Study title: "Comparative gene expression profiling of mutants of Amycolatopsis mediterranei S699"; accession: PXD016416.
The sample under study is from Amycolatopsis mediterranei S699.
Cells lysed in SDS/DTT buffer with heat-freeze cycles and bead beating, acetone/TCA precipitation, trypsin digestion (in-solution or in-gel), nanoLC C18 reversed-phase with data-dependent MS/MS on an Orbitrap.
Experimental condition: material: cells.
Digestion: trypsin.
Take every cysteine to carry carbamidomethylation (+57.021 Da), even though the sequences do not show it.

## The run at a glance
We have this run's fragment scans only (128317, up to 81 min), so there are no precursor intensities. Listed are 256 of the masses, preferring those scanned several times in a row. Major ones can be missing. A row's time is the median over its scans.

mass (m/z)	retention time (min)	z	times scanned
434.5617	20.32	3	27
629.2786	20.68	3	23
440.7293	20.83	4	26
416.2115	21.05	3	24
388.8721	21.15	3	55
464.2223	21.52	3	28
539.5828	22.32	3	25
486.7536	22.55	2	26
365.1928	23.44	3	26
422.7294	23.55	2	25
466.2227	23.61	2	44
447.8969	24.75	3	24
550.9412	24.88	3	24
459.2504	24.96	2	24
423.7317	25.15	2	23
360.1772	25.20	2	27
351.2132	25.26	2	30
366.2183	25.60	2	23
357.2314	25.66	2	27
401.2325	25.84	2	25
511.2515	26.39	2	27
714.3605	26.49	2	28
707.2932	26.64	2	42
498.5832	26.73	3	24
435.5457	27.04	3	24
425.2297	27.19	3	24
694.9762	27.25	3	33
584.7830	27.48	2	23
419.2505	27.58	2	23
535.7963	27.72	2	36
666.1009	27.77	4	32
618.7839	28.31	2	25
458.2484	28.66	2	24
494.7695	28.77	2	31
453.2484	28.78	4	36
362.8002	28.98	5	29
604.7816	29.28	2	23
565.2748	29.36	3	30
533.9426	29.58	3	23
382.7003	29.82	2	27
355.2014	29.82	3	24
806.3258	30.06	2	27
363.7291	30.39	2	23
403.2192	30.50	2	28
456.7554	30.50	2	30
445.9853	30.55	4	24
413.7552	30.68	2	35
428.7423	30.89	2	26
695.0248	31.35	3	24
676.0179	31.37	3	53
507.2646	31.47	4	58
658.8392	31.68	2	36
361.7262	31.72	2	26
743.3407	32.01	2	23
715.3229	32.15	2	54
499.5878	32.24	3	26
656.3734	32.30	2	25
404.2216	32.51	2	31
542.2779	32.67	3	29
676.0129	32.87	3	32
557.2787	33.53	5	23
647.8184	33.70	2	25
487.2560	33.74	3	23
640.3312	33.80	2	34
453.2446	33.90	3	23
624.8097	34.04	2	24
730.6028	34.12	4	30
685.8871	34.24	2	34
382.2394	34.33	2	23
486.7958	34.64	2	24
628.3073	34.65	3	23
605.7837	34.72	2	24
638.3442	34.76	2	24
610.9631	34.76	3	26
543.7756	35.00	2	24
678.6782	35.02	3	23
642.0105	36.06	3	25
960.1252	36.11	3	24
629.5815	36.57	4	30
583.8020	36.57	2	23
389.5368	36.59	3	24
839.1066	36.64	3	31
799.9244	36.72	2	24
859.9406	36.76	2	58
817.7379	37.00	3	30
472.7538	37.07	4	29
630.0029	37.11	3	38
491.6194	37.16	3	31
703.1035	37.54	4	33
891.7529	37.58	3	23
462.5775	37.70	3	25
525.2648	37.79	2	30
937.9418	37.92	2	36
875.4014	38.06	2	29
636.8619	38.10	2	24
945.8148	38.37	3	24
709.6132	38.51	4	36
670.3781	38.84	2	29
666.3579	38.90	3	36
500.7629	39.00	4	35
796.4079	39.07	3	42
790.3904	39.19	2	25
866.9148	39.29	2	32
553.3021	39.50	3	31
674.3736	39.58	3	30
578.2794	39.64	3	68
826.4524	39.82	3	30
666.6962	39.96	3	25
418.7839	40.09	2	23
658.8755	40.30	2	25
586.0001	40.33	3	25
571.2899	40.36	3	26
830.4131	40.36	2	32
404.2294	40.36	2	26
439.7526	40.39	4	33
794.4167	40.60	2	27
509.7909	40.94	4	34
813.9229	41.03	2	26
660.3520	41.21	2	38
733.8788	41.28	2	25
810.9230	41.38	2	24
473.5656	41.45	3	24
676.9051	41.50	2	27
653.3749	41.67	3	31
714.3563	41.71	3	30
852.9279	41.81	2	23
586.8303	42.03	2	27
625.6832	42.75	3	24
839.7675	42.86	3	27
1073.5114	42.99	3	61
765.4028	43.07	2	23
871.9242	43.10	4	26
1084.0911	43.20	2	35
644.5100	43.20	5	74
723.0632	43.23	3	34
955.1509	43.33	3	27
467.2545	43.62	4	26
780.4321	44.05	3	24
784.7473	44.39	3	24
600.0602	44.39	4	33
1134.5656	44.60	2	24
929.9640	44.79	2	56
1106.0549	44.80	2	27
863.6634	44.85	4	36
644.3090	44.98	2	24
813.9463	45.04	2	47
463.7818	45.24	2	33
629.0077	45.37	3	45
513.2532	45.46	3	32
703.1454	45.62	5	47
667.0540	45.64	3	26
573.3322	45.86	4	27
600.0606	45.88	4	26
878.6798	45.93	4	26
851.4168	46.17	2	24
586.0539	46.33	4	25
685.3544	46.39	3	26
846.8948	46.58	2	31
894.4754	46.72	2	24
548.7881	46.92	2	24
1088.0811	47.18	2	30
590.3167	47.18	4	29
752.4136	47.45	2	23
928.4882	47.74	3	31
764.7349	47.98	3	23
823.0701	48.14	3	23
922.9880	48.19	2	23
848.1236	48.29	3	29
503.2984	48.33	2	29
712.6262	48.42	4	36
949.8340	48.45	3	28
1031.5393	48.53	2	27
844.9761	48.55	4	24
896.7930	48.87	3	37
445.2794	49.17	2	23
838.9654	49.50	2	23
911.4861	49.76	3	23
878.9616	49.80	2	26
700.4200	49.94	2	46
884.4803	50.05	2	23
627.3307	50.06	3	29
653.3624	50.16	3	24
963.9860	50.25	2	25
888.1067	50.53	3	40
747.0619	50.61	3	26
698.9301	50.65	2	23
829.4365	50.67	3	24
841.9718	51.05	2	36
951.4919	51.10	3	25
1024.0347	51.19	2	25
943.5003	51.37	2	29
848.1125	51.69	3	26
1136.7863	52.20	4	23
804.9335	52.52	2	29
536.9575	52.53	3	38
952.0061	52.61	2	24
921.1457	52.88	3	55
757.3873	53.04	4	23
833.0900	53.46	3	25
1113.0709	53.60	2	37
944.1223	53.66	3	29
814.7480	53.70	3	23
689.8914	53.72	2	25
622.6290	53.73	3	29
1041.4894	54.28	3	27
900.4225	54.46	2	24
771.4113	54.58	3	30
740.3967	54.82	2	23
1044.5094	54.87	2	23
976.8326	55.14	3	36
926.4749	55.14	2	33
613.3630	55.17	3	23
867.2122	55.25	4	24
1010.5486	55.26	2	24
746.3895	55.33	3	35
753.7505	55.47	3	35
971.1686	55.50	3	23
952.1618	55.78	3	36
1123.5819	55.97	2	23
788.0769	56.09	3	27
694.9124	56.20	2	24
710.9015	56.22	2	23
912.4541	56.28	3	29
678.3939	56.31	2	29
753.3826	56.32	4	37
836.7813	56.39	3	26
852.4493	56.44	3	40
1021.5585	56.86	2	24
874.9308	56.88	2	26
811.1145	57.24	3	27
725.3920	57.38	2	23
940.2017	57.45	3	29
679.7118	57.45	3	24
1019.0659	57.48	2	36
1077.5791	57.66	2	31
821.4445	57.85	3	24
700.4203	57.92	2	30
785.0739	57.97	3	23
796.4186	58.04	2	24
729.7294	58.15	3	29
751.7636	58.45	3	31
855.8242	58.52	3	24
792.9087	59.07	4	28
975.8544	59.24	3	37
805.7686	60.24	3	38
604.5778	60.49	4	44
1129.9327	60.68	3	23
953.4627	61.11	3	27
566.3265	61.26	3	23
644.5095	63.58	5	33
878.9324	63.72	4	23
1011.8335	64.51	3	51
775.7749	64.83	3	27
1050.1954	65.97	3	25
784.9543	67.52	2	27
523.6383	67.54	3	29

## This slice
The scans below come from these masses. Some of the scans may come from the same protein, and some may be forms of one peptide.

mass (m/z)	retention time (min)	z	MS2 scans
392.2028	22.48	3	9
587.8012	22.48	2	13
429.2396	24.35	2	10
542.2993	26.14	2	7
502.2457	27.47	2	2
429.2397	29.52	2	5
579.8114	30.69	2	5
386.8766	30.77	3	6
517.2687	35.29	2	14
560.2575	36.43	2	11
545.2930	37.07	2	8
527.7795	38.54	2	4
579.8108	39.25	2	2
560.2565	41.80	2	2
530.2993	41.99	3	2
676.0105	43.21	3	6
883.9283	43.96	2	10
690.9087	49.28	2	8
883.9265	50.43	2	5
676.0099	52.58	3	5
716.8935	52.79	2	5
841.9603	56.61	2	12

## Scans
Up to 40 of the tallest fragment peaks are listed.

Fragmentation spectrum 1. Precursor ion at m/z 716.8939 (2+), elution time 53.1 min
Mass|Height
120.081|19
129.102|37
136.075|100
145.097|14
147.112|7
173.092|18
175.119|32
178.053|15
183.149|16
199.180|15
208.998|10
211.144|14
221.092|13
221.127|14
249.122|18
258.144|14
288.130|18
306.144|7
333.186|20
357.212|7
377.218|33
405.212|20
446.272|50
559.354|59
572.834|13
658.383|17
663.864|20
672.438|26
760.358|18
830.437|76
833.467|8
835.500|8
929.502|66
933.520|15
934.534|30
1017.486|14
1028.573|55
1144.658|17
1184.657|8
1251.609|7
Matches:
* FTGVVVGDAAVLER (prob. 99%)
Protein: Peptidase M16 (RAM_05845, A0A9R0NSA7)
Ion assignments: y1 (175.12), y6 (658.38), y8 (830.44), y9 (929.50), y10 (1028.57), y12 (1184.66), b2 (249.12), b3 (306.14), b4 (405.21), b3-H2O (288.13), a2 (221.13), a4 (377.22), int. TGV (258.14), int. TGVV (357.21), F immonium (120.08)

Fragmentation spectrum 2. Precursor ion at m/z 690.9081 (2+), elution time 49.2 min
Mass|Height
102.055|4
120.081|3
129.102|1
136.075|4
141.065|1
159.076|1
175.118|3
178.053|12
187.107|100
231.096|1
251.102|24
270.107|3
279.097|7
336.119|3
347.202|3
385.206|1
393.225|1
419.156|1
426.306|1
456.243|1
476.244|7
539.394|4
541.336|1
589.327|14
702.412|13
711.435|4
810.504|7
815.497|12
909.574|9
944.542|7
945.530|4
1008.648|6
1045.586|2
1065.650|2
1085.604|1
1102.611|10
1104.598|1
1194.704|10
Matches:
* KLLALGDVVVGEPA (prob. 99%)
Protein: Peptidase M16 (RAM_05845, A0A9R0NSA7)
Ion assignments: y2 (187.11), b4 (426.31), b5 (539.39), b7 (711.44), b8 (810.50), b9 (909.57), b10 (1008.65), b12 (1194.70), int. LGDV (385.21), E immonium (102.06)
Further peaks fit a co-eluting peptide: DYGTELLLETAR, 2+, precursor 690.85. Ions: y1 (175.12), b2 (279.10), b3 (336.12), y3 (347.20), y4 (476.24), y5 (589.33), y6 (702.41), y7 (815.50), y8 (944.54), y9 (1045.59), y10 (1102.61)

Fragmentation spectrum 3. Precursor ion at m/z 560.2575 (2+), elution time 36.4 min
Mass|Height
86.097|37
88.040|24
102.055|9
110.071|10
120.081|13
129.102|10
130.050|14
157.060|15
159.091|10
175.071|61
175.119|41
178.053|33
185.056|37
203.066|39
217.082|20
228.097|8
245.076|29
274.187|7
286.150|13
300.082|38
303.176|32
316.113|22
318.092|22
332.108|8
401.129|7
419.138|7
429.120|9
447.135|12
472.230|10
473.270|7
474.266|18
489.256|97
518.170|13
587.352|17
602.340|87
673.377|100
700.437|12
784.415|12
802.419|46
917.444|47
Matches:
* DSDEALWQR (prob. 99%)
Protein: DNA repair ATPase (RAM_12125, A0A9R0NUP5)
Ion assignments: y1 (175.12), y2 (303.18), y3 (489.26), y4 (602.34), y5 (673.38), y6 (802.42), y7 (917.44), b2 (203.07), b3 (318.09), b4 (447.14), b5 (518.17), y2-NH3 (286.15), y3-NH3 (472.23), y6-H2O (784.42), b2-H2O (185.06), b3-H2O (300.08), b4-H2O (429.12), a1 (88.04), a2 (175.07), a4 (419.14), int. DE-CO (217.08), int. DE (245.08), int. DEA (316.11), int. SDE (332.11), L/I immonium (86.10), E immonium (102.06), W immonium (159.09)

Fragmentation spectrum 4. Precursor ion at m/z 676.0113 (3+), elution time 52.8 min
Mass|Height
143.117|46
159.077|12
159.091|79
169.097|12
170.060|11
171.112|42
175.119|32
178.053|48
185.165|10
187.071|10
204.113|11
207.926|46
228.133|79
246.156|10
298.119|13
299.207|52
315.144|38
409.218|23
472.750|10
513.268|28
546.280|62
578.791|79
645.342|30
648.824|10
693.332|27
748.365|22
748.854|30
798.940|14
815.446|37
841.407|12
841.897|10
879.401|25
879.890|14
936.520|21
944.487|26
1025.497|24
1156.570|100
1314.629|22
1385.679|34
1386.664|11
Matches:
* AVGVWQAGTPDEGLVHYAR (prob. 99%)
Protein: DNA repair ATPase (RAM_12125, A0A9R0NUP5)
Ion assignments: y1 (175.12), y2 (246.16), y3 (409.22), y4 (546.28), y5 (645.34), y7 (815.45), y8 (944.49), y8 2+ (472.75), y10 (1156.57), y10 2+ (578.79), y12 (1314.63), y13 (1385.68), y13 2+ (693.33), b2 (171.11), b3 (228.13), y12-H2O 2+ (648.82), y14-H2O 2+ (748.37), y14-NH3 2+ (748.85), y15-H2O 2+ (841.41), y15-NH3 2+ (841.90), a2 (143.12), int. GT (159.08), int. EG (187.07), int. WQ (315.14), W immonium (159.09)

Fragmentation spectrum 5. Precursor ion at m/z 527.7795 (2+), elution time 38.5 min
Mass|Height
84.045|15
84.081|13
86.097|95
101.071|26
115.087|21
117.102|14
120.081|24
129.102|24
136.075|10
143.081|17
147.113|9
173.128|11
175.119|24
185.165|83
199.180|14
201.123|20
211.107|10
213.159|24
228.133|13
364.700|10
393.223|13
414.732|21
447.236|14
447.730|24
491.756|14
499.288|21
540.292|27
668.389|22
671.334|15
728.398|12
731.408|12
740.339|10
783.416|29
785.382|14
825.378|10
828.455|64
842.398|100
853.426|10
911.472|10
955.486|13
Matches:
* AAQDKFFAR via the M+1 peak (prob. 99%)
Protein: DNA repair ATPase (RAM_12125, A0A9R0NUP5)
Ion assignments: y1 (175.12), y3 (393.22), y4 (540.29), y5 (668.39), y6 (783.42), y7 (911.47), y8 2+ (491.76), b2 (143.08), y7-H2O 2+ (447.24), y7-NH3 2+ (447.73), a2 (115.09), Q-NH3 immonium (84.05), K-NH3 immonium (84.08), Q immonium (101.07), F immonium (120.08)

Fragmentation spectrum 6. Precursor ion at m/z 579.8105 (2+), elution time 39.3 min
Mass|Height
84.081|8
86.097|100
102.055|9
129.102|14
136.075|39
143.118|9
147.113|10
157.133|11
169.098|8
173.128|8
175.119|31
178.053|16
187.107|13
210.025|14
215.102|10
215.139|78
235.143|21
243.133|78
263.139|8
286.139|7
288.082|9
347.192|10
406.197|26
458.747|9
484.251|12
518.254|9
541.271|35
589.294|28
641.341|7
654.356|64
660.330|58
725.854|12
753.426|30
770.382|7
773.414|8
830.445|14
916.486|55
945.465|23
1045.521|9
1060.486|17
Matches:
* LEYVIGHAEK (prob. 99%)
Protein: DNA repair ATPase (RAM_12125, A0A9R0NUP5)
Ion assignments: y1 (147.11), y3 (347.19), y4 (484.25), y5 (541.27), y6 (654.36), y7 (753.43), y8 (916.49), y8 2+ (458.75), y9 (1045.52), b2 (243.13), b3 (406.20), y1-H2O (129.10), a2 (215.14), int. YV-CO (235.14), int. YV (263.14), K-NH3 immonium (84.08), L/I immonium (86.10), E immonium (102.06), Y immonium (136.08)

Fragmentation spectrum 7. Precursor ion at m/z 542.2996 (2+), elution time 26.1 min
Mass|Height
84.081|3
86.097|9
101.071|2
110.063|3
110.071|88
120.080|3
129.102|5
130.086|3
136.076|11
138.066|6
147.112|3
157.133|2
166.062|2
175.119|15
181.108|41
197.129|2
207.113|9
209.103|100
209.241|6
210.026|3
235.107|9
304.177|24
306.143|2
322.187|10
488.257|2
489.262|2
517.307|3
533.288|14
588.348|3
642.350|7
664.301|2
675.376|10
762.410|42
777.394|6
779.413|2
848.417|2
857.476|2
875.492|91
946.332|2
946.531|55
Matches:
* HALSSATQIR (prob. 99%)
Protein: DNA repair ATPase (RAM_12125, A0A9R0NUP5)
Ion assignments: y1 (175.12), y4 (517.31), y5 (588.35), y6 (675.38), y7 (762.41), y8 (875.49), y9 (946.53), b2 (209.10), b3 (322.19), y8-H2O (857.48), b3-H2O (304.18), a2 (181.11), prec-H2O 2+ (533.29), L/I immonium (86.10), Q immonium (101.07), H immonium (110.07)

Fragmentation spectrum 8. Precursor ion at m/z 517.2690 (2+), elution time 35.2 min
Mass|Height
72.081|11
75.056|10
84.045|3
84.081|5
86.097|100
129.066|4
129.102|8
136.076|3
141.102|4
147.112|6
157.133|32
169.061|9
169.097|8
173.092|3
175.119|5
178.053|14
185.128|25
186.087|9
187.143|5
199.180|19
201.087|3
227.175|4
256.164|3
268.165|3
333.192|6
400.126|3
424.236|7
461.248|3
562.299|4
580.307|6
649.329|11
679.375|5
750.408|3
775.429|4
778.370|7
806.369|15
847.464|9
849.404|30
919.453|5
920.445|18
Matches:
* IAAESTQWK (prob. 99%)
Protein: DNA repair ATPase (RAM_12125, A0A9R0NUP5)
Ion assignments: y1 (147.11), y2 (333.19), y3 (461.25), y4 (562.30), y5 (649.33), y6 (778.37), y7 (849.40), y8 (920.45), b2 (185.13), b3 (256.16), y1-H2O (129.10), a2 (157.13), int. AE-CO (173.09), int. AE (201.09), E-H2O immonium (84.05), K-NH3 immonium (84.08), L/I immonium (86.10)

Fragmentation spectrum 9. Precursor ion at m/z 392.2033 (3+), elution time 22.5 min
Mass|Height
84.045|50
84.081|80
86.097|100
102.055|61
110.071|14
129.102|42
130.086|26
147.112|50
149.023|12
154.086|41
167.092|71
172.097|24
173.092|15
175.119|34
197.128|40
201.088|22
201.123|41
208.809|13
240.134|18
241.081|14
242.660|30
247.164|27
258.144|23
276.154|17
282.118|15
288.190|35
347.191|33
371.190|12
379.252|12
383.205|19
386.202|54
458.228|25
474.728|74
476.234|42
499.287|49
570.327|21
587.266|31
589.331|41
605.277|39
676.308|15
Matches:
* KQELAEEAEK (prob. 99%)
Protein: DNA repair ATPase (RAM_12125, A0A9R0NUP5)
Ion assignments: y1 (147.11), y2 (276.15), y3 (347.19), y4 (476.23), y5 (605.28), y6 (676.31), b3 (386.20), b4 (499.29), b5 (570.33), y1-H2O (129.10), y1-NH3 (130.09), y2-H2O (258.14), y4-H2O (458.23), y5-H2O (587.27), b2-NH3 (240.13), int. QEL (371.19), E-H2O immonium (84.05), K-NH3 immonium (84.08), L/I immonium (86.10), E immonium (102.06)

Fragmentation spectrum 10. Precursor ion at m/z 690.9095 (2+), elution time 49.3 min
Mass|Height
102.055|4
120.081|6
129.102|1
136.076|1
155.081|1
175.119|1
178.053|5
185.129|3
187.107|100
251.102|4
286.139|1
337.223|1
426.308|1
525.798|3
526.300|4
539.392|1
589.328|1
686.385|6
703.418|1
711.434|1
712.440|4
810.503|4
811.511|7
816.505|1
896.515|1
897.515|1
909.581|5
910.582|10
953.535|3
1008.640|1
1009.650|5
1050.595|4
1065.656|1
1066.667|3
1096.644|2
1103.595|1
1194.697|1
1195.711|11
Same precursor as scan 2 and at about the same time. Shared peaks include that scan's b4, b5, b7, b8, b9, b10, b12 and y2.
Matches:
* KLLALGDVVVGEPA (prob. 99%)
Protein: Peptidase M16 (RAM_05845, A0A9R0NSA7)
Ion assignments: y2 (187.11), b4 (426.31), b5 (539.39), b7 (711.43), b8 (810.50), b9 (909.58), b10 (1008.64), b11 (1065.66), b12 (1194.70), int. LA (185.13), int. LGD (286.14), E immonium (102.06)

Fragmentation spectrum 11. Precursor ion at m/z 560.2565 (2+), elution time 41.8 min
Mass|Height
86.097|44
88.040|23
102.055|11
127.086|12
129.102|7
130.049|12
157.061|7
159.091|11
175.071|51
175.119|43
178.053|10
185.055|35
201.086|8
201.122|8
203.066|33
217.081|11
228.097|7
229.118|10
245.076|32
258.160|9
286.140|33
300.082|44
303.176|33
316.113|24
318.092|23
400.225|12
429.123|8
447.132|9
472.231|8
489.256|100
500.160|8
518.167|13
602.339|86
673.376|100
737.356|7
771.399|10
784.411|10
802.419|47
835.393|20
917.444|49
The same precursor as scan 3, but 5 min later. The peaks in common include that scan's b5, y1, y2, y3, y4, y5, y6 and y7.
Matches:
* DSDEALWQR (prob. 99%)
Protein: DNA repair ATPase (RAM_12125, A0A9R0NUP5)
Ion assignments: y1 (175.12), y2 (303.18), y3 (489.26), y4 (602.34), y5 (673.38), y6 (802.42), y7 (917.44), b2 (203.07), b3 (318.09), b4 (447.13), b5 (518.17), y3-NH3 (472.23), y6-H2O (784.41), b2-H2O (185.06), b3-H2O (300.08), b4-H2O (429.12), b5-H2O (500.16), a1 (88.04), a2 (175.07), int. EA (201.09), int. DE-CO (217.08), int. DE (245.08), int. DEA (316.11), L/I immonium (86.10), E immonium (102.06), W immonium (159.09)

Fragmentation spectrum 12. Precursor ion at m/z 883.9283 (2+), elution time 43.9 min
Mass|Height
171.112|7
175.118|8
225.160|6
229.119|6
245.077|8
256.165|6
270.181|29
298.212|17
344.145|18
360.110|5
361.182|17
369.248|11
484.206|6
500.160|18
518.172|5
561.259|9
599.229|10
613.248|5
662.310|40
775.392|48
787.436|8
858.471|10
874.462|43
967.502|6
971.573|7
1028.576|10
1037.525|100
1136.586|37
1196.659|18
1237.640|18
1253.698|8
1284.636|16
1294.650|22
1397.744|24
Matches:
* IDDEGTVYVLTAEGER (prob. 99%)
Protein: DNA repair ATPase (RAM_12125, A0A9R0NUP5)
Ion assignments: y1 (175.12), y3 (361.18), y5 (561.26), y6 (662.31), y7 (775.39), y8 (874.46), y9 (1037.53), y10 (1136.59), y11 (1237.64), y12 (1294.65), b2 (229.12), b3 (344.15), b6-H2O (613.25), int. DE (245.08)
Further peaks fit a co-eluting peptide: VAVVGSGPAGLAAAQQLTR, 2+, precursor 883.50. Ions: b2 (171.11), b3 (270.18), b4 (369.25), y7 (787.44), y8 (858.47), y10 (1028.58), y13 (1253.70), y15 (1397.74)

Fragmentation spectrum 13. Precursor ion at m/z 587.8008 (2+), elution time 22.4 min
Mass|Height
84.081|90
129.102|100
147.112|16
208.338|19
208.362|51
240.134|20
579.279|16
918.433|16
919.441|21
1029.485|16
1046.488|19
Matches:
* KQELAEEAEK (prob. 90%)
Protein: DNA repair ATPase (RAM_12125, A0A9R0NUP5)
Ion assignments: y1 (147.11), y8 (918.43), y9 (1046.49), y1-H2O (129.10), y9-NH3 (1029.49), b2-NH3 (240.13), prec-NH3 2+ (579.28), K-NH3 immonium (84.08)

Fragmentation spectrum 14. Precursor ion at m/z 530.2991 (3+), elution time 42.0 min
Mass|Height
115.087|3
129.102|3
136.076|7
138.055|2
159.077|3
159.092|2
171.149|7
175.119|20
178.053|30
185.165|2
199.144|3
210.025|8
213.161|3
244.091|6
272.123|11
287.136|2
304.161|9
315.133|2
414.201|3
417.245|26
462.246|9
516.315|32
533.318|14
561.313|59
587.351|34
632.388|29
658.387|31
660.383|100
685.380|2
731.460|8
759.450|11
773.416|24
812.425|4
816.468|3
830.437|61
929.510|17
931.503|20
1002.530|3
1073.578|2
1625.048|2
Relative to scan 1, the neutral mass is about 156.10 Da heavier. The peaks in common include that scan's y1, y6, y8 and y9. Moved by the same mass: scan 1's b3 to 462.25 (b4 here), b4 to 561.31 (b5 here).
Matches:
* RFTGVVVGDAAVLER (prob. 99%)
Protein: Peptidase M16 (RAM_05845, A0A9R0NSA7)
Ion assignments: y1 (175.12), y2 (304.16), y3 (417.25), y4 (516.32), y5 (587.35), y6 (658.39), y7 (773.42), y8 (830.44), y9 (929.51), b4 (462.25), b5 (561.31), b6 (660.38), b7 (759.45), b8 (816.47), b9 (931.50), b10 (1002.53), b11 (1073.58), y2-NH3 (287.14), y8-H2O (812.43), a5 (533.32), a6 (632.39), a7 (731.46), int. TG (159.08), int. VV-CO (171.15), int. VL-CO (185.17), int. VV (199.14), int. VL (213.16), int. GDA (244.09), int. VGD (272.12), int. GDAA (315.13)

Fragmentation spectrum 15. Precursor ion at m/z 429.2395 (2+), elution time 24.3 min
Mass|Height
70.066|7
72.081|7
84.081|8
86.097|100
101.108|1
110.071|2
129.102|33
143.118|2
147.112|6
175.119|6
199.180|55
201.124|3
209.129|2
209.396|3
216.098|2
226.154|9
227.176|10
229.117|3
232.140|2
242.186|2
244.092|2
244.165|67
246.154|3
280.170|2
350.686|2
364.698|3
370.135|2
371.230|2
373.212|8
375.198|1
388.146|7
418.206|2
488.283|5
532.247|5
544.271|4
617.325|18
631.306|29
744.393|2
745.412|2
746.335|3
Matches:
* LISGAGDPK (prob. 99%)
Protein: DNA repair ATPase (RAM_12125, A0A9R0NUP5)
Ion assignments: y1 (147.11), y2 (244.17), y6 (544.27), y7 (631.31), y8 (744.39), b2 (227.18), b4 (371.23), y1-H2O (129.10), y2-H2O (226.15), a2 (199.18), int. IS (201.12), int. SGA (216.10), int. AGD (244.09), P immonium (70.07), K-NH3 immonium (84.08), L/I immonium (86.10), K immonium (101.11)

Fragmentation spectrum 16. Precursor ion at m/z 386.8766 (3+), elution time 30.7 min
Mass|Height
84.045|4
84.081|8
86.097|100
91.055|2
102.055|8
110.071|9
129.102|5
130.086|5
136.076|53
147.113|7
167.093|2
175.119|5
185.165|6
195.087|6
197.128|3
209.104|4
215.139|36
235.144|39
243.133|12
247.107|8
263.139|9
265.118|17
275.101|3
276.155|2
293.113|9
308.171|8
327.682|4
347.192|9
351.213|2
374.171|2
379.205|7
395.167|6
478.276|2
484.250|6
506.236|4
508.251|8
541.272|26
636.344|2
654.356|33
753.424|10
The same neutral mass as scan 6, at another charge, but 9 min earlier. Recurring here: that scan's b2, y1, y3, y4, y5, y6 and y7.
Matches:
* LEYVIGHAEK (prob. 99%)
Protein: DNA repair ATPase (RAM_12125, A0A9R0NUP5)
Ion assignments: y1 (147.11), y2 (276.16), y3 (347.19), y4 (484.25), y5 (541.27), y6 (654.36), y6 2+ (327.68), y7 (753.42), b2 (243.13), y1-H2O (129.10), y1-NH3 (130.09), y6-H2O (636.34), a2 (215.14), int. GH-CO (167.09), int. GH (195.09), int. HA (209.10), int. YV-CO (235.14), int. YV (263.14), int. EY-CO (265.12), int. EY-H2O (275.10), int. EY (293.11), int. IGH (308.17), int. IGHA (379.21), int. GHAE (395.17), E-H2O immonium (84.05), K-NH3 immonium (84.08), L/I immonium (86.10), E immonium (102.06), H immonium (110.07), Y immonium (136.08)

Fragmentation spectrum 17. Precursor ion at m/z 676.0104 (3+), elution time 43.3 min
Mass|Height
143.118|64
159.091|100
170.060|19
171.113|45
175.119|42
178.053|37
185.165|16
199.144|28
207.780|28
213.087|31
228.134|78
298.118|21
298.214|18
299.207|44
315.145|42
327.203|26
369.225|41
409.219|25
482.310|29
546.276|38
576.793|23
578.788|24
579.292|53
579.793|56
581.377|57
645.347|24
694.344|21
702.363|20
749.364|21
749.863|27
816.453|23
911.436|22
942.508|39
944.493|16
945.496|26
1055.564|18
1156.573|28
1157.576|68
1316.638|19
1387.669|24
The same precursor as scan 4, but 10 min earlier. The peaks in common include that scan's b3, y1, y3, y4, y5, y8, y10 and y10 2+.
Matches:
* AVGVWQAGTPDEGLVHYAR (prob. 99%)
Protein: DNA repair ATPase (RAM_12125, A0A9R0NUP5)
Ion assignments: y1 (175.12), y3 (409.22), y4 (546.28), y5 (645.35), y8 (944.49), y10 (1156.57), y10 2+ (578.79), b2 (171.11), b3 (228.13), b4 (327.20), a2 (143.12), a4 (299.21), W immonium (159.09)

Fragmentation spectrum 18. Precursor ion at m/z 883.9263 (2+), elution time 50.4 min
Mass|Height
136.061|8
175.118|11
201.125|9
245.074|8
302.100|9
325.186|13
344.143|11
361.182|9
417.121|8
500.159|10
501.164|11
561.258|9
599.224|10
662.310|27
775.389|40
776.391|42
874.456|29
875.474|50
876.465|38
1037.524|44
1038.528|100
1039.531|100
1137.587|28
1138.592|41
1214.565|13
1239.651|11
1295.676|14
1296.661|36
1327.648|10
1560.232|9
Same precursor as scan 12, but 6 min later. The peaks in common include scan 12's b3, y1, y3, y5, y6, y7, y8 and y9.
Matches:
* IDDEGTVYVLTAEGER (prob. 99%)
Protein: DNA repair ATPase (RAM_12125, A0A9R0NUP5)
Ion assignments: y1 (175.12), y3 (361.18), y5 (561.26), y6 (662.31), y7 (775.39), y8 (874.46), y9 (1037.52), b3 (344.14), a2 (201.13), int. DEG (302.10), int. DDEG (417.12)

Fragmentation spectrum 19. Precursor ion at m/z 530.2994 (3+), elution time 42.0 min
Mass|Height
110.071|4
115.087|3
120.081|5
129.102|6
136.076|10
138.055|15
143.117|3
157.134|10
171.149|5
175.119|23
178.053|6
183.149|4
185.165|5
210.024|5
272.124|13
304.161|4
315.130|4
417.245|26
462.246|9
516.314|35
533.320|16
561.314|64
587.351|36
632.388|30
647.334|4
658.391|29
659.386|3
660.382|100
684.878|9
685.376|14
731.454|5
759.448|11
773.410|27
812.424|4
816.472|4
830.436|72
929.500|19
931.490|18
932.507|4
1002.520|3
The same precursor as scan 14 and at about the same time. Recurring here: scan 14's y2, y3, y4, y5, y6, y7, y8 and y9.
Matches:
* RFTGVVVGDAAVLER (prob. 99%)
Protein: Peptidase M16 (RAM_05845, A0A9R0NSA7)
Ion assignments: y1 (175.12), y2 (304.16), y3 (417.25), y4 (516.31), y5 (587.35), y6 (658.39), y7 (773.41), y8 (830.44), y9 (929.50), b4 (462.25), b5 (561.31), b6 (660.38), b7 (759.45), b8 (816.47), b9 (931.49), y8-H2O (812.42), a5 (533.32), a6 (632.39), a7 (731.45), int. VGD (272.12), int. GDAA (315.13), F immonium (120.08)

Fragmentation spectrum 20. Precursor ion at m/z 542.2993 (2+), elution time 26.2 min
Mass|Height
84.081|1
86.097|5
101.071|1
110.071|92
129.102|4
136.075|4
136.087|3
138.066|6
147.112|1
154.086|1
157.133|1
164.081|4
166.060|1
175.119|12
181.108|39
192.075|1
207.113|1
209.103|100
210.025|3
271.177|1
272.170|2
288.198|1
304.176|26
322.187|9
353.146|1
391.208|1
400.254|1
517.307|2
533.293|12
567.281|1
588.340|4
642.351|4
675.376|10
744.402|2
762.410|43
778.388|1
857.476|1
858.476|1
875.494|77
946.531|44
Same precursor as scan 7 and at about the same time. The peaks in common include that scan's b3, y1, y4, y5, y6, y7, y8 and y9.
Matches:
* HALSSATQIR (prob. 99%)
Protein: DNA repair ATPase (RAM_12125, A0A9R0NUP5)
Ion assignments: y1 (175.12), y2 (288.20), y4 (517.31), y5 (588.34), y6 (675.38), y7 (762.41), y8 (875.49), y9 (946.53), b2 (209.10), b3 (322.19), b6 (567.28), y2-NH3 (271.18), y7-H2O (744.40), y8-H2O (857.48), y8-NH3 (858.48), b3-H2O (304.18), b4-H2O (391.21), b8-H2O (778.39), a2 (181.11), prec-H2O 2+ (533.29), L/I immonium (86.10), Q immonium (101.07), H immonium (110.07)

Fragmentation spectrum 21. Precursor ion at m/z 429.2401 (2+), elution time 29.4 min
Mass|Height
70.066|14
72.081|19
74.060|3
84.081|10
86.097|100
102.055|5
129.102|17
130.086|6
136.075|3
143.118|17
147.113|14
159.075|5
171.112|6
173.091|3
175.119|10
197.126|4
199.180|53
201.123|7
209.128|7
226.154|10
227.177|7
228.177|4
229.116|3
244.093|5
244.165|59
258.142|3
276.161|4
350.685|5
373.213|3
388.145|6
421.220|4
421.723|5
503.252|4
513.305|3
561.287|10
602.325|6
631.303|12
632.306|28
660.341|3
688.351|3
The same precursor as scan 15, but 5 min later. The peaks in common include scan 15's b2, y1, y2 and y7.
Matches:
* LISGAGDPK (prob. 90%)
Protein: DNA repair ATPase (RAM_12125, A0A9R0NUP5)
Ion assignments: y1 (147.11), y2 (244.17), y7 (631.30), b2 (227.18), y1-H2O (129.10), y1-NH3 (130.09), y2-H2O (226.15), a2 (199.18), int. IS (201.12), int. AGD (244.09), P immonium (70.07), K-NH3 immonium (84.08), L/I immonium (86.10)

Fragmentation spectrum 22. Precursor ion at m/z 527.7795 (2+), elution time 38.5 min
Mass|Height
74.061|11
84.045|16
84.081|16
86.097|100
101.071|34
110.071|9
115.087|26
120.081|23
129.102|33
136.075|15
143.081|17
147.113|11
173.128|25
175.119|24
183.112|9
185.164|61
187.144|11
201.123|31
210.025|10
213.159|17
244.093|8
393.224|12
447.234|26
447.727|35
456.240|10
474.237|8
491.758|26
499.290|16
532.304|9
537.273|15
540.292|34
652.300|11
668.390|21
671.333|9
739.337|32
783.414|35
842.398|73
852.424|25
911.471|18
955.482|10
Matches:
* AAQDKFFAR via the M+1 peak (prob. 99%)
Protein: DNA repair ATPase (RAM_12125, A0A9R0NUP5)
Ion assignments: y1 (175.12), y3 (393.22), y4 (540.29), y5 (668.39), y6 (783.41), y7 (911.47), y7 2+ (456.24), y8 2+ (491.76), b2 (143.08), y7-H2O 2+ (447.23), y7-NH3 2+ (447.73), a2 (115.09), Q-NH3 immonium (84.05), K-NH3 immonium (84.08), Q immonium (101.07), F immonium (120.08)

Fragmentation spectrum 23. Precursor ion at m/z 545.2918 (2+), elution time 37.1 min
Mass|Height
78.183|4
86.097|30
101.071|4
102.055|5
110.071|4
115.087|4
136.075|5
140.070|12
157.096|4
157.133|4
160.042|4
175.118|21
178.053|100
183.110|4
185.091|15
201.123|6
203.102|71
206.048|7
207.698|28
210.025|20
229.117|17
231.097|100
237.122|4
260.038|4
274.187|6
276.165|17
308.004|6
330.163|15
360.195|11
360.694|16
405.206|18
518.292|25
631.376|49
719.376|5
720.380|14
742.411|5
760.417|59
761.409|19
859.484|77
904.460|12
Matches:
* TEVELLETR (prob. 99%)
Protein: DNA repair ATPase (RAM_12125, A0A9R0NUP5)
Ion assignments: y1 (175.12), y2 (276.17), y3 (405.21), y4 (518.29), y5 (631.38), y6 (760.42), y7 (859.48), b2 (231.10), b3 (330.16), y6-H2O (742.41), a2 (203.10), int. EV-CO (201.12), int. EV (229.12), L/I immonium (86.10), E immonium (102.06)

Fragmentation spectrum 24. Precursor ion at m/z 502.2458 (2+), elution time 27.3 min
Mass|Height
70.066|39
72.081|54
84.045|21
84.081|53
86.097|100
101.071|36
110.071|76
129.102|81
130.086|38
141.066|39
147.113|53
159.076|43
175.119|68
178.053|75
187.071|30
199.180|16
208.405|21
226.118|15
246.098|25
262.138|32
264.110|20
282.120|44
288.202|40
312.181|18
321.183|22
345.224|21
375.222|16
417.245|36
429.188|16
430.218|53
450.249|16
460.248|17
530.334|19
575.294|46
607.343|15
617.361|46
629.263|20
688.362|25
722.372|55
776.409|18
Matches:
* GSHFAELDK (prob. 99%)
Protein: DNA repair ATPase (RAM_12125, A0A9R0NUP5)
Ion assignments: y1 (147.11), y2 (262.14), y3 (375.22), y5 (575.29), y6 (722.37), y7 2+ (430.22), b3 (282.12), b4 (429.19), b6 (629.26), y1-H2O (129.10), y1-NH3 (130.09), b3-H2O (264.11), E-H2O immonium (84.05), K-NH3 immonium (84.08), L/I immonium (86.10), H immonium (110.07)

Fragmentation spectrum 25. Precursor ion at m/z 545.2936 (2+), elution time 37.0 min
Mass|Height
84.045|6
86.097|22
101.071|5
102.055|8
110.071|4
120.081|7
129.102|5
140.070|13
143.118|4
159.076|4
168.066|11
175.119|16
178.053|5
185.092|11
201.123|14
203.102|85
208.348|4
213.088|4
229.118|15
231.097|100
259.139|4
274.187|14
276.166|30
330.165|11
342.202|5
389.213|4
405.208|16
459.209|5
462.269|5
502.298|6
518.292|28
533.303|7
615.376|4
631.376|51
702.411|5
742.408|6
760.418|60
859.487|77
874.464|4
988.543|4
The same precursor as scan 23 and at about the same time. The peaks in common include scan 23's b3, y1, y2, y3, y4, y5, y6 and y7.
Matches:
* TEVELLETR (prob. 99%)
Protein: DNA repair ATPase (RAM_12125, A0A9R0NUP5)
Ion assignments: y1 (175.12), y2 (276.17), y3 (405.21), y4 (518.29), y5 (631.38), y6 (760.42), y7 (859.49), b2 (231.10), b3 (330.17), b4 (459.21), y2-NH3 (259.14), y6-H2O (742.41), b2-H2O (213.09), a2 (203.10), int. EV-CO (201.12), int. EV (229.12), int. VEL (342.20), E-H2O immonium (84.05), L/I immonium (86.10), E immonium (102.06)
Further peaks fit a co-eluting peptide: ESGDSLLDVR, 2+, precursor 545.77. Ions: y2 (274.19), y3 (389.21), y4 (502.30), y6 (702.41), y8 (874.46)

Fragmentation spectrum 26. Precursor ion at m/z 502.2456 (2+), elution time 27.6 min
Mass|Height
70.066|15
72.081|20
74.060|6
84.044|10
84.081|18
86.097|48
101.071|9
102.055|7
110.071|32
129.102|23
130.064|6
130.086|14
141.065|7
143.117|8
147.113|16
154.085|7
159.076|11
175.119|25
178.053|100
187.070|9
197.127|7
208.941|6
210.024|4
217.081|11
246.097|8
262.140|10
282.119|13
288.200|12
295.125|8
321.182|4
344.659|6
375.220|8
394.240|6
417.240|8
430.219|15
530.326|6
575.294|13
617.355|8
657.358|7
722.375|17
Same precursor as scan 24 and at about the same time. Shared peaks include that scan's b3, y1, y2, y3, y5, y6 and y7 2+.
Matches:
* GSHFAELDK (prob. 99%)
Protein: DNA repair ATPase (RAM_12125, A0A9R0NUP5)
Ion assignments: y1 (147.11), y2 (262.14), y3 (375.22), y5 (575.29), y6 (722.38), y7 2+ (430.22), b3 (282.12), y1-H2O (129.10), y1-NH3 (130.09), E-H2O immonium (84.04), K-NH3 immonium (84.08), L/I immonium (86.10), E immonium (102.06), H immonium (110.07)

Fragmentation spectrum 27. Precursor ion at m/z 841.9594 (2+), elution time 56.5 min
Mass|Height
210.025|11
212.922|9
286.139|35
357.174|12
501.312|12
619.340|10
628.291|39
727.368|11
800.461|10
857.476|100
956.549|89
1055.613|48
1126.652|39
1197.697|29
Matches:
* DGLAEAAVVGDLAALAAR (prob. 99%)
Protein: DNA repair ATPase (RAM_12125, A0A9R0NUP5)
Ion assignments: y5 (501.31), y8 (800.46), y9 (857.48), y10 (956.55), y11 (1055.61), y12 (1126.65), y13 (1197.70), b3 (286.14), b4 (357.17), b7 (628.29), b8 (727.37)

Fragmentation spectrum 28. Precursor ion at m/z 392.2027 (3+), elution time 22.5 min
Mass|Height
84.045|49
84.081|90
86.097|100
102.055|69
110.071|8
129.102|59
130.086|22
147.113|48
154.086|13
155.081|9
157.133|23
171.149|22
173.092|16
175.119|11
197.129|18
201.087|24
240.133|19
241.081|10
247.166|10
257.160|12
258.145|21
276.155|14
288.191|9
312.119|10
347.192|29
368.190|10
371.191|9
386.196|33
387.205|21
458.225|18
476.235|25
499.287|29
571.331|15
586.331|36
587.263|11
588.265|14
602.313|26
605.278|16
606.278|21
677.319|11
Same precursor as scan 9 and at about the same time. The peaks in common include that scan's b4, y1, y2, y3, y4 and y5.
Matches:
* KQELAEEAEK (prob. 99%)
Protein: DNA repair ATPase (RAM_12125, A0A9R0NUP5)
Ion assignments: y1 (147.11), y2 (276.16), y3 (347.19), y4 (476.24), y5 (605.28), b2 (257.16), b4 (499.29), y1-H2O (129.10), y1-NH3 (130.09), y2-H2O (258.15), y4-H2O (458.23), y5-H2O (587.26), b2-NH3 (240.13), b3-H2O (368.19), int. AE-CO (173.09), int. AE (201.09), int. QEL (371.19), E-H2O immonium (84.05), K-NH3 immonium (84.08), L/I immonium (86.10), E immonium (102.06)

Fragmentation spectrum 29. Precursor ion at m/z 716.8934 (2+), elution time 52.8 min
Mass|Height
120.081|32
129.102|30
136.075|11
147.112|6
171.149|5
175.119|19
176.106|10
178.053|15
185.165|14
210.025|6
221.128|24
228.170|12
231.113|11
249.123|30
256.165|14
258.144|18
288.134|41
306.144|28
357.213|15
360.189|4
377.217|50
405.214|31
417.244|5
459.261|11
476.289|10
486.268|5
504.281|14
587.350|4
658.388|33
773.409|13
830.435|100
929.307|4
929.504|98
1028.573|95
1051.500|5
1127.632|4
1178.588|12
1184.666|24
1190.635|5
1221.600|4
The same precursor as scan 1 and at about the same time. The peaks in common include scan 1's b3, b4, y1, y6, y8, y9, y10 and y12.
Matches:
* FTGVVVGDAAVLER (prob. 99%)
Protein: Peptidase M16 (RAM_05845, A0A9R0NSA7)
Ion assignments: y1 (175.12), y3 (417.24), y5 (587.35), y6 (658.39), y7 (773.41), y8 (830.44), y9 (929.50), y10 (1028.57), y11 (1127.63), y12 (1184.67), b2 (249.12), b3 (306.14), b4 (405.21), b5 (504.28), b2-H2O (231.11), b3-H2O (288.13), b5-H2O (486.27), a2 (221.13), a4 (377.22), a5 (476.29), int. GVV (256.17), int. TGV (258.14), int. TGVV (357.21), F immonium (120.08)

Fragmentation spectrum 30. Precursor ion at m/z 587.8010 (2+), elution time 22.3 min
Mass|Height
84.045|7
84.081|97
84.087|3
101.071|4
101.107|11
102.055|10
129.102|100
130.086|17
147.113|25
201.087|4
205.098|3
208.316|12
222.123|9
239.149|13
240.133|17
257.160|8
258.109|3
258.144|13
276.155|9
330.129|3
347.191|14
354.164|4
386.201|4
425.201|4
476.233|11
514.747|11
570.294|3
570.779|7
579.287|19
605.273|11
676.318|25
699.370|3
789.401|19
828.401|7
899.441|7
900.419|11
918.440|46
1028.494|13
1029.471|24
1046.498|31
Same precursor as scan 13 and at about the same time. Recurring here: scan 13's y1, y8 and y9.
Matches:
* KQELAEEAEK (prob. 99%)
Protein: DNA repair ATPase (RAM_12125, A0A9R0NUP5)
Ion assignments: y1 (147.11), y2 (276.16), y3 (347.19), y4 (476.23), y5 (605.27), y6 (676.32), y7 (789.40), y8 (918.44), y9 (1046.50), b2 (257.16), b3 (386.20), b6 (699.37), b7 (828.40), b8 (899.44), b9 (1028.49), b9 2+ (514.75), y1-H2O (129.10), y1-NH3 (130.09), y2-H2O (258.14), y8-H2O (900.42), y9-NH3 (1029.47), b2-H2O (239.15), b2-NH3 (240.13), a1 (101.11), prec-NH3 2+ (579.29), int. AE (201.09), int. QE (258.11), int. AEE (330.13), E-H2O immonium (84.05), K-NH3 immonium (84.08), Q immonium (101.07), E immonium (102.06)

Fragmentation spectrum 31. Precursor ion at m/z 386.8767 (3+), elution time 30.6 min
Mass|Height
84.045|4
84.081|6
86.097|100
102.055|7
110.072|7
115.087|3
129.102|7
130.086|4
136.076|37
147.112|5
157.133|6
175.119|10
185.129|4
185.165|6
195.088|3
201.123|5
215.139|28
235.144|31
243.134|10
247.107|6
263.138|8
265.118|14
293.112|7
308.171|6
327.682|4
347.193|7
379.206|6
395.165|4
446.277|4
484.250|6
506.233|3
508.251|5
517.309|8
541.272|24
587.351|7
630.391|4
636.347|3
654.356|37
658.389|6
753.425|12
The same precursor as scan 16 and at about the same time. Shared peaks include that scan's b2, y1, y3, y4, y5, y6, y6 2+ and y7.
Matches:
* LEYVIGHAEK (prob. 99%)
Protein: DNA repair ATPase (RAM_12125, A0A9R0NUP5)
Ion assignments: y1 (147.11), y3 (347.19), y4 (484.25), y5 (541.27), y6 (654.36), y6 2+ (327.68), y7 (753.43), b2 (243.13), y1-H2O (129.10), y1-NH3 (130.09), y6-H2O (636.35), a2 (215.14), int. GH (195.09), int. YV-CO (235.14), int. YV (263.14), int. EY-CO (265.12), int. EY (293.11), int. IGH (308.17), int. IGHA (379.21), int. GHAE (395.17), E-H2O immonium (84.05), K-NH3 immonium (84.08), L/I immonium (86.10), E immonium (102.06), H immonium (110.07), Y immonium (136.08)

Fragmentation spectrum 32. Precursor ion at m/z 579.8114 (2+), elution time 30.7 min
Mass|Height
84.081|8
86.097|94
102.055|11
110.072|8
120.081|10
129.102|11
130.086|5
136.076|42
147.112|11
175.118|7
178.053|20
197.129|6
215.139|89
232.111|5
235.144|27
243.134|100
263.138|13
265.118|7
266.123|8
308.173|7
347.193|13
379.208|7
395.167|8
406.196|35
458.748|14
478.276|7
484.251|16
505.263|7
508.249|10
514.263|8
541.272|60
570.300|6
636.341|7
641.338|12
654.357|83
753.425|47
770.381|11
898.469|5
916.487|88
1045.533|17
The same neutral mass as scan 31, in a different charge state and at about the same time. The peaks in common include that scan's b2, y1, y3, y4, y5, y6 and y7.
Matches:
* LEYVIGHAEK (prob. 99%)
Protein: DNA repair ATPase (RAM_12125, A0A9R0NUP5)
Ion assignments: y1 (147.11), y3 (347.19), y4 (484.25), y5 (541.27), y6 (654.36), y7 (753.43), y8 (916.49), y8 2+ (458.75), y9 (1045.53), b2 (243.13), b3 (406.20), b4 (505.26), y1-H2O (129.10), y1-NH3 (130.09), y6-H2O (636.34), y8-H2O (898.47), y9-H2O 2+ (514.26), a2 (215.14), int. YV-CO (235.14), int. YV (263.14), int. GHA (266.12), int. IGH (308.17), int. IGHA (379.21), int. GHAE (395.17), K-NH3 immonium (84.08), L/I immonium (86.10), E immonium (102.06), H immonium (110.07), Y immonium (136.08)

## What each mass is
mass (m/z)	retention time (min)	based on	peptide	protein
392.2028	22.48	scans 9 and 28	KQELAEEAEK	DNA repair ATPase (A0A9R0NUP5)
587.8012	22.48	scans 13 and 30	KQELAEEAEK	DNA repair ATPase (A0A9R0NUP5)
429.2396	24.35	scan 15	LISGAGDPK	DNA repair ATPase (A0A9R0NUP5)
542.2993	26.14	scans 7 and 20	HALSSATQIR	DNA repair ATPase (A0A9R0NUP5)
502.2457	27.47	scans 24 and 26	GSHFAELDK	DNA repair ATPase (A0A9R0NUP5)
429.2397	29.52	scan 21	LISGAGDPK	DNA repair ATPase (A0A9R0NUP5)
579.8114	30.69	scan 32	LEYVIGHAEK	DNA repair ATPase (A0A9R0NUP5)
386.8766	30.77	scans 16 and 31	LEYVIGHAEK	DNA repair ATPase (A0A9R0NUP5)
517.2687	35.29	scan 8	IAAESTQWK	DNA repair ATPase (A0A9R0NUP5)
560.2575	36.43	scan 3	DSDEALWQR	DNA repair ATPase (A0A9R0NUP5)
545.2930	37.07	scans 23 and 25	TEVELLETR	DNA repair ATPase (A0A9R0NUP5)
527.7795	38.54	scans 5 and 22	AAQDKFFAR via the M+1 peak	DNA repair ATPase (A0A9R0NUP5)
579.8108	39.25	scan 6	LEYVIGHAEK	DNA repair ATPase (A0A9R0NUP5)
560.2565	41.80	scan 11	DSDEALWQR	DNA repair ATPase (A0A9R0NUP5)
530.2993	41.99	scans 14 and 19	RFTGVVVGDAAVLER	Peptidase M16 (A0A9R0NSA7)
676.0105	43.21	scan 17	AVGVWQAGTPDEGLVHYAR	DNA repair ATPase (A0A9R0NUP5)
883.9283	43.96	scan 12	IDDEGTVYVLTAEGER	DNA repair ATPase (A0A9R0NUP5)
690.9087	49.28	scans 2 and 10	KLLALGDVVVGEPA	Peptidase M16 (A0A9R0NSA7)
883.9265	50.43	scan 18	IDDEGTVYVLTAEGER	DNA repair ATPase (A0A9R0NUP5)
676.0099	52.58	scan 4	AVGVWQAGTPDEGLVHYAR	DNA repair ATPase (A0A9R0NUP5)
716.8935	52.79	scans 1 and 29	FTGVVVGDAAVLER	Peptidase M16 (A0A9R0NSA7)
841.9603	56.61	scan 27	DGLAEAAVVGDLAALAAR	DNA repair ATPase (A0A9R0NUP5)

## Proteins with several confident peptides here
- Scans 1, 2, 10, 14, 19 and 29: 3 peptides of Peptidase M16 (RAM_05845, A0A9R0NSA7). These scans cover residues 431-459 of its 459 residues.
- Scans 3, 4, 5, 6, 7, 8, 9, 11, 12, 13, 15, 16, 17, 18, 20, 21, 22, 23, 24, 25, 26, 27, 28, 30, 31 and 32: 12 peptides of DNA repair ATPase (RAM_12125, A0A9R0NUP5). These scans cover residues 42-76, 83-138, 158-176, 219-227, 275-283 and 286-294 of its 437 residues.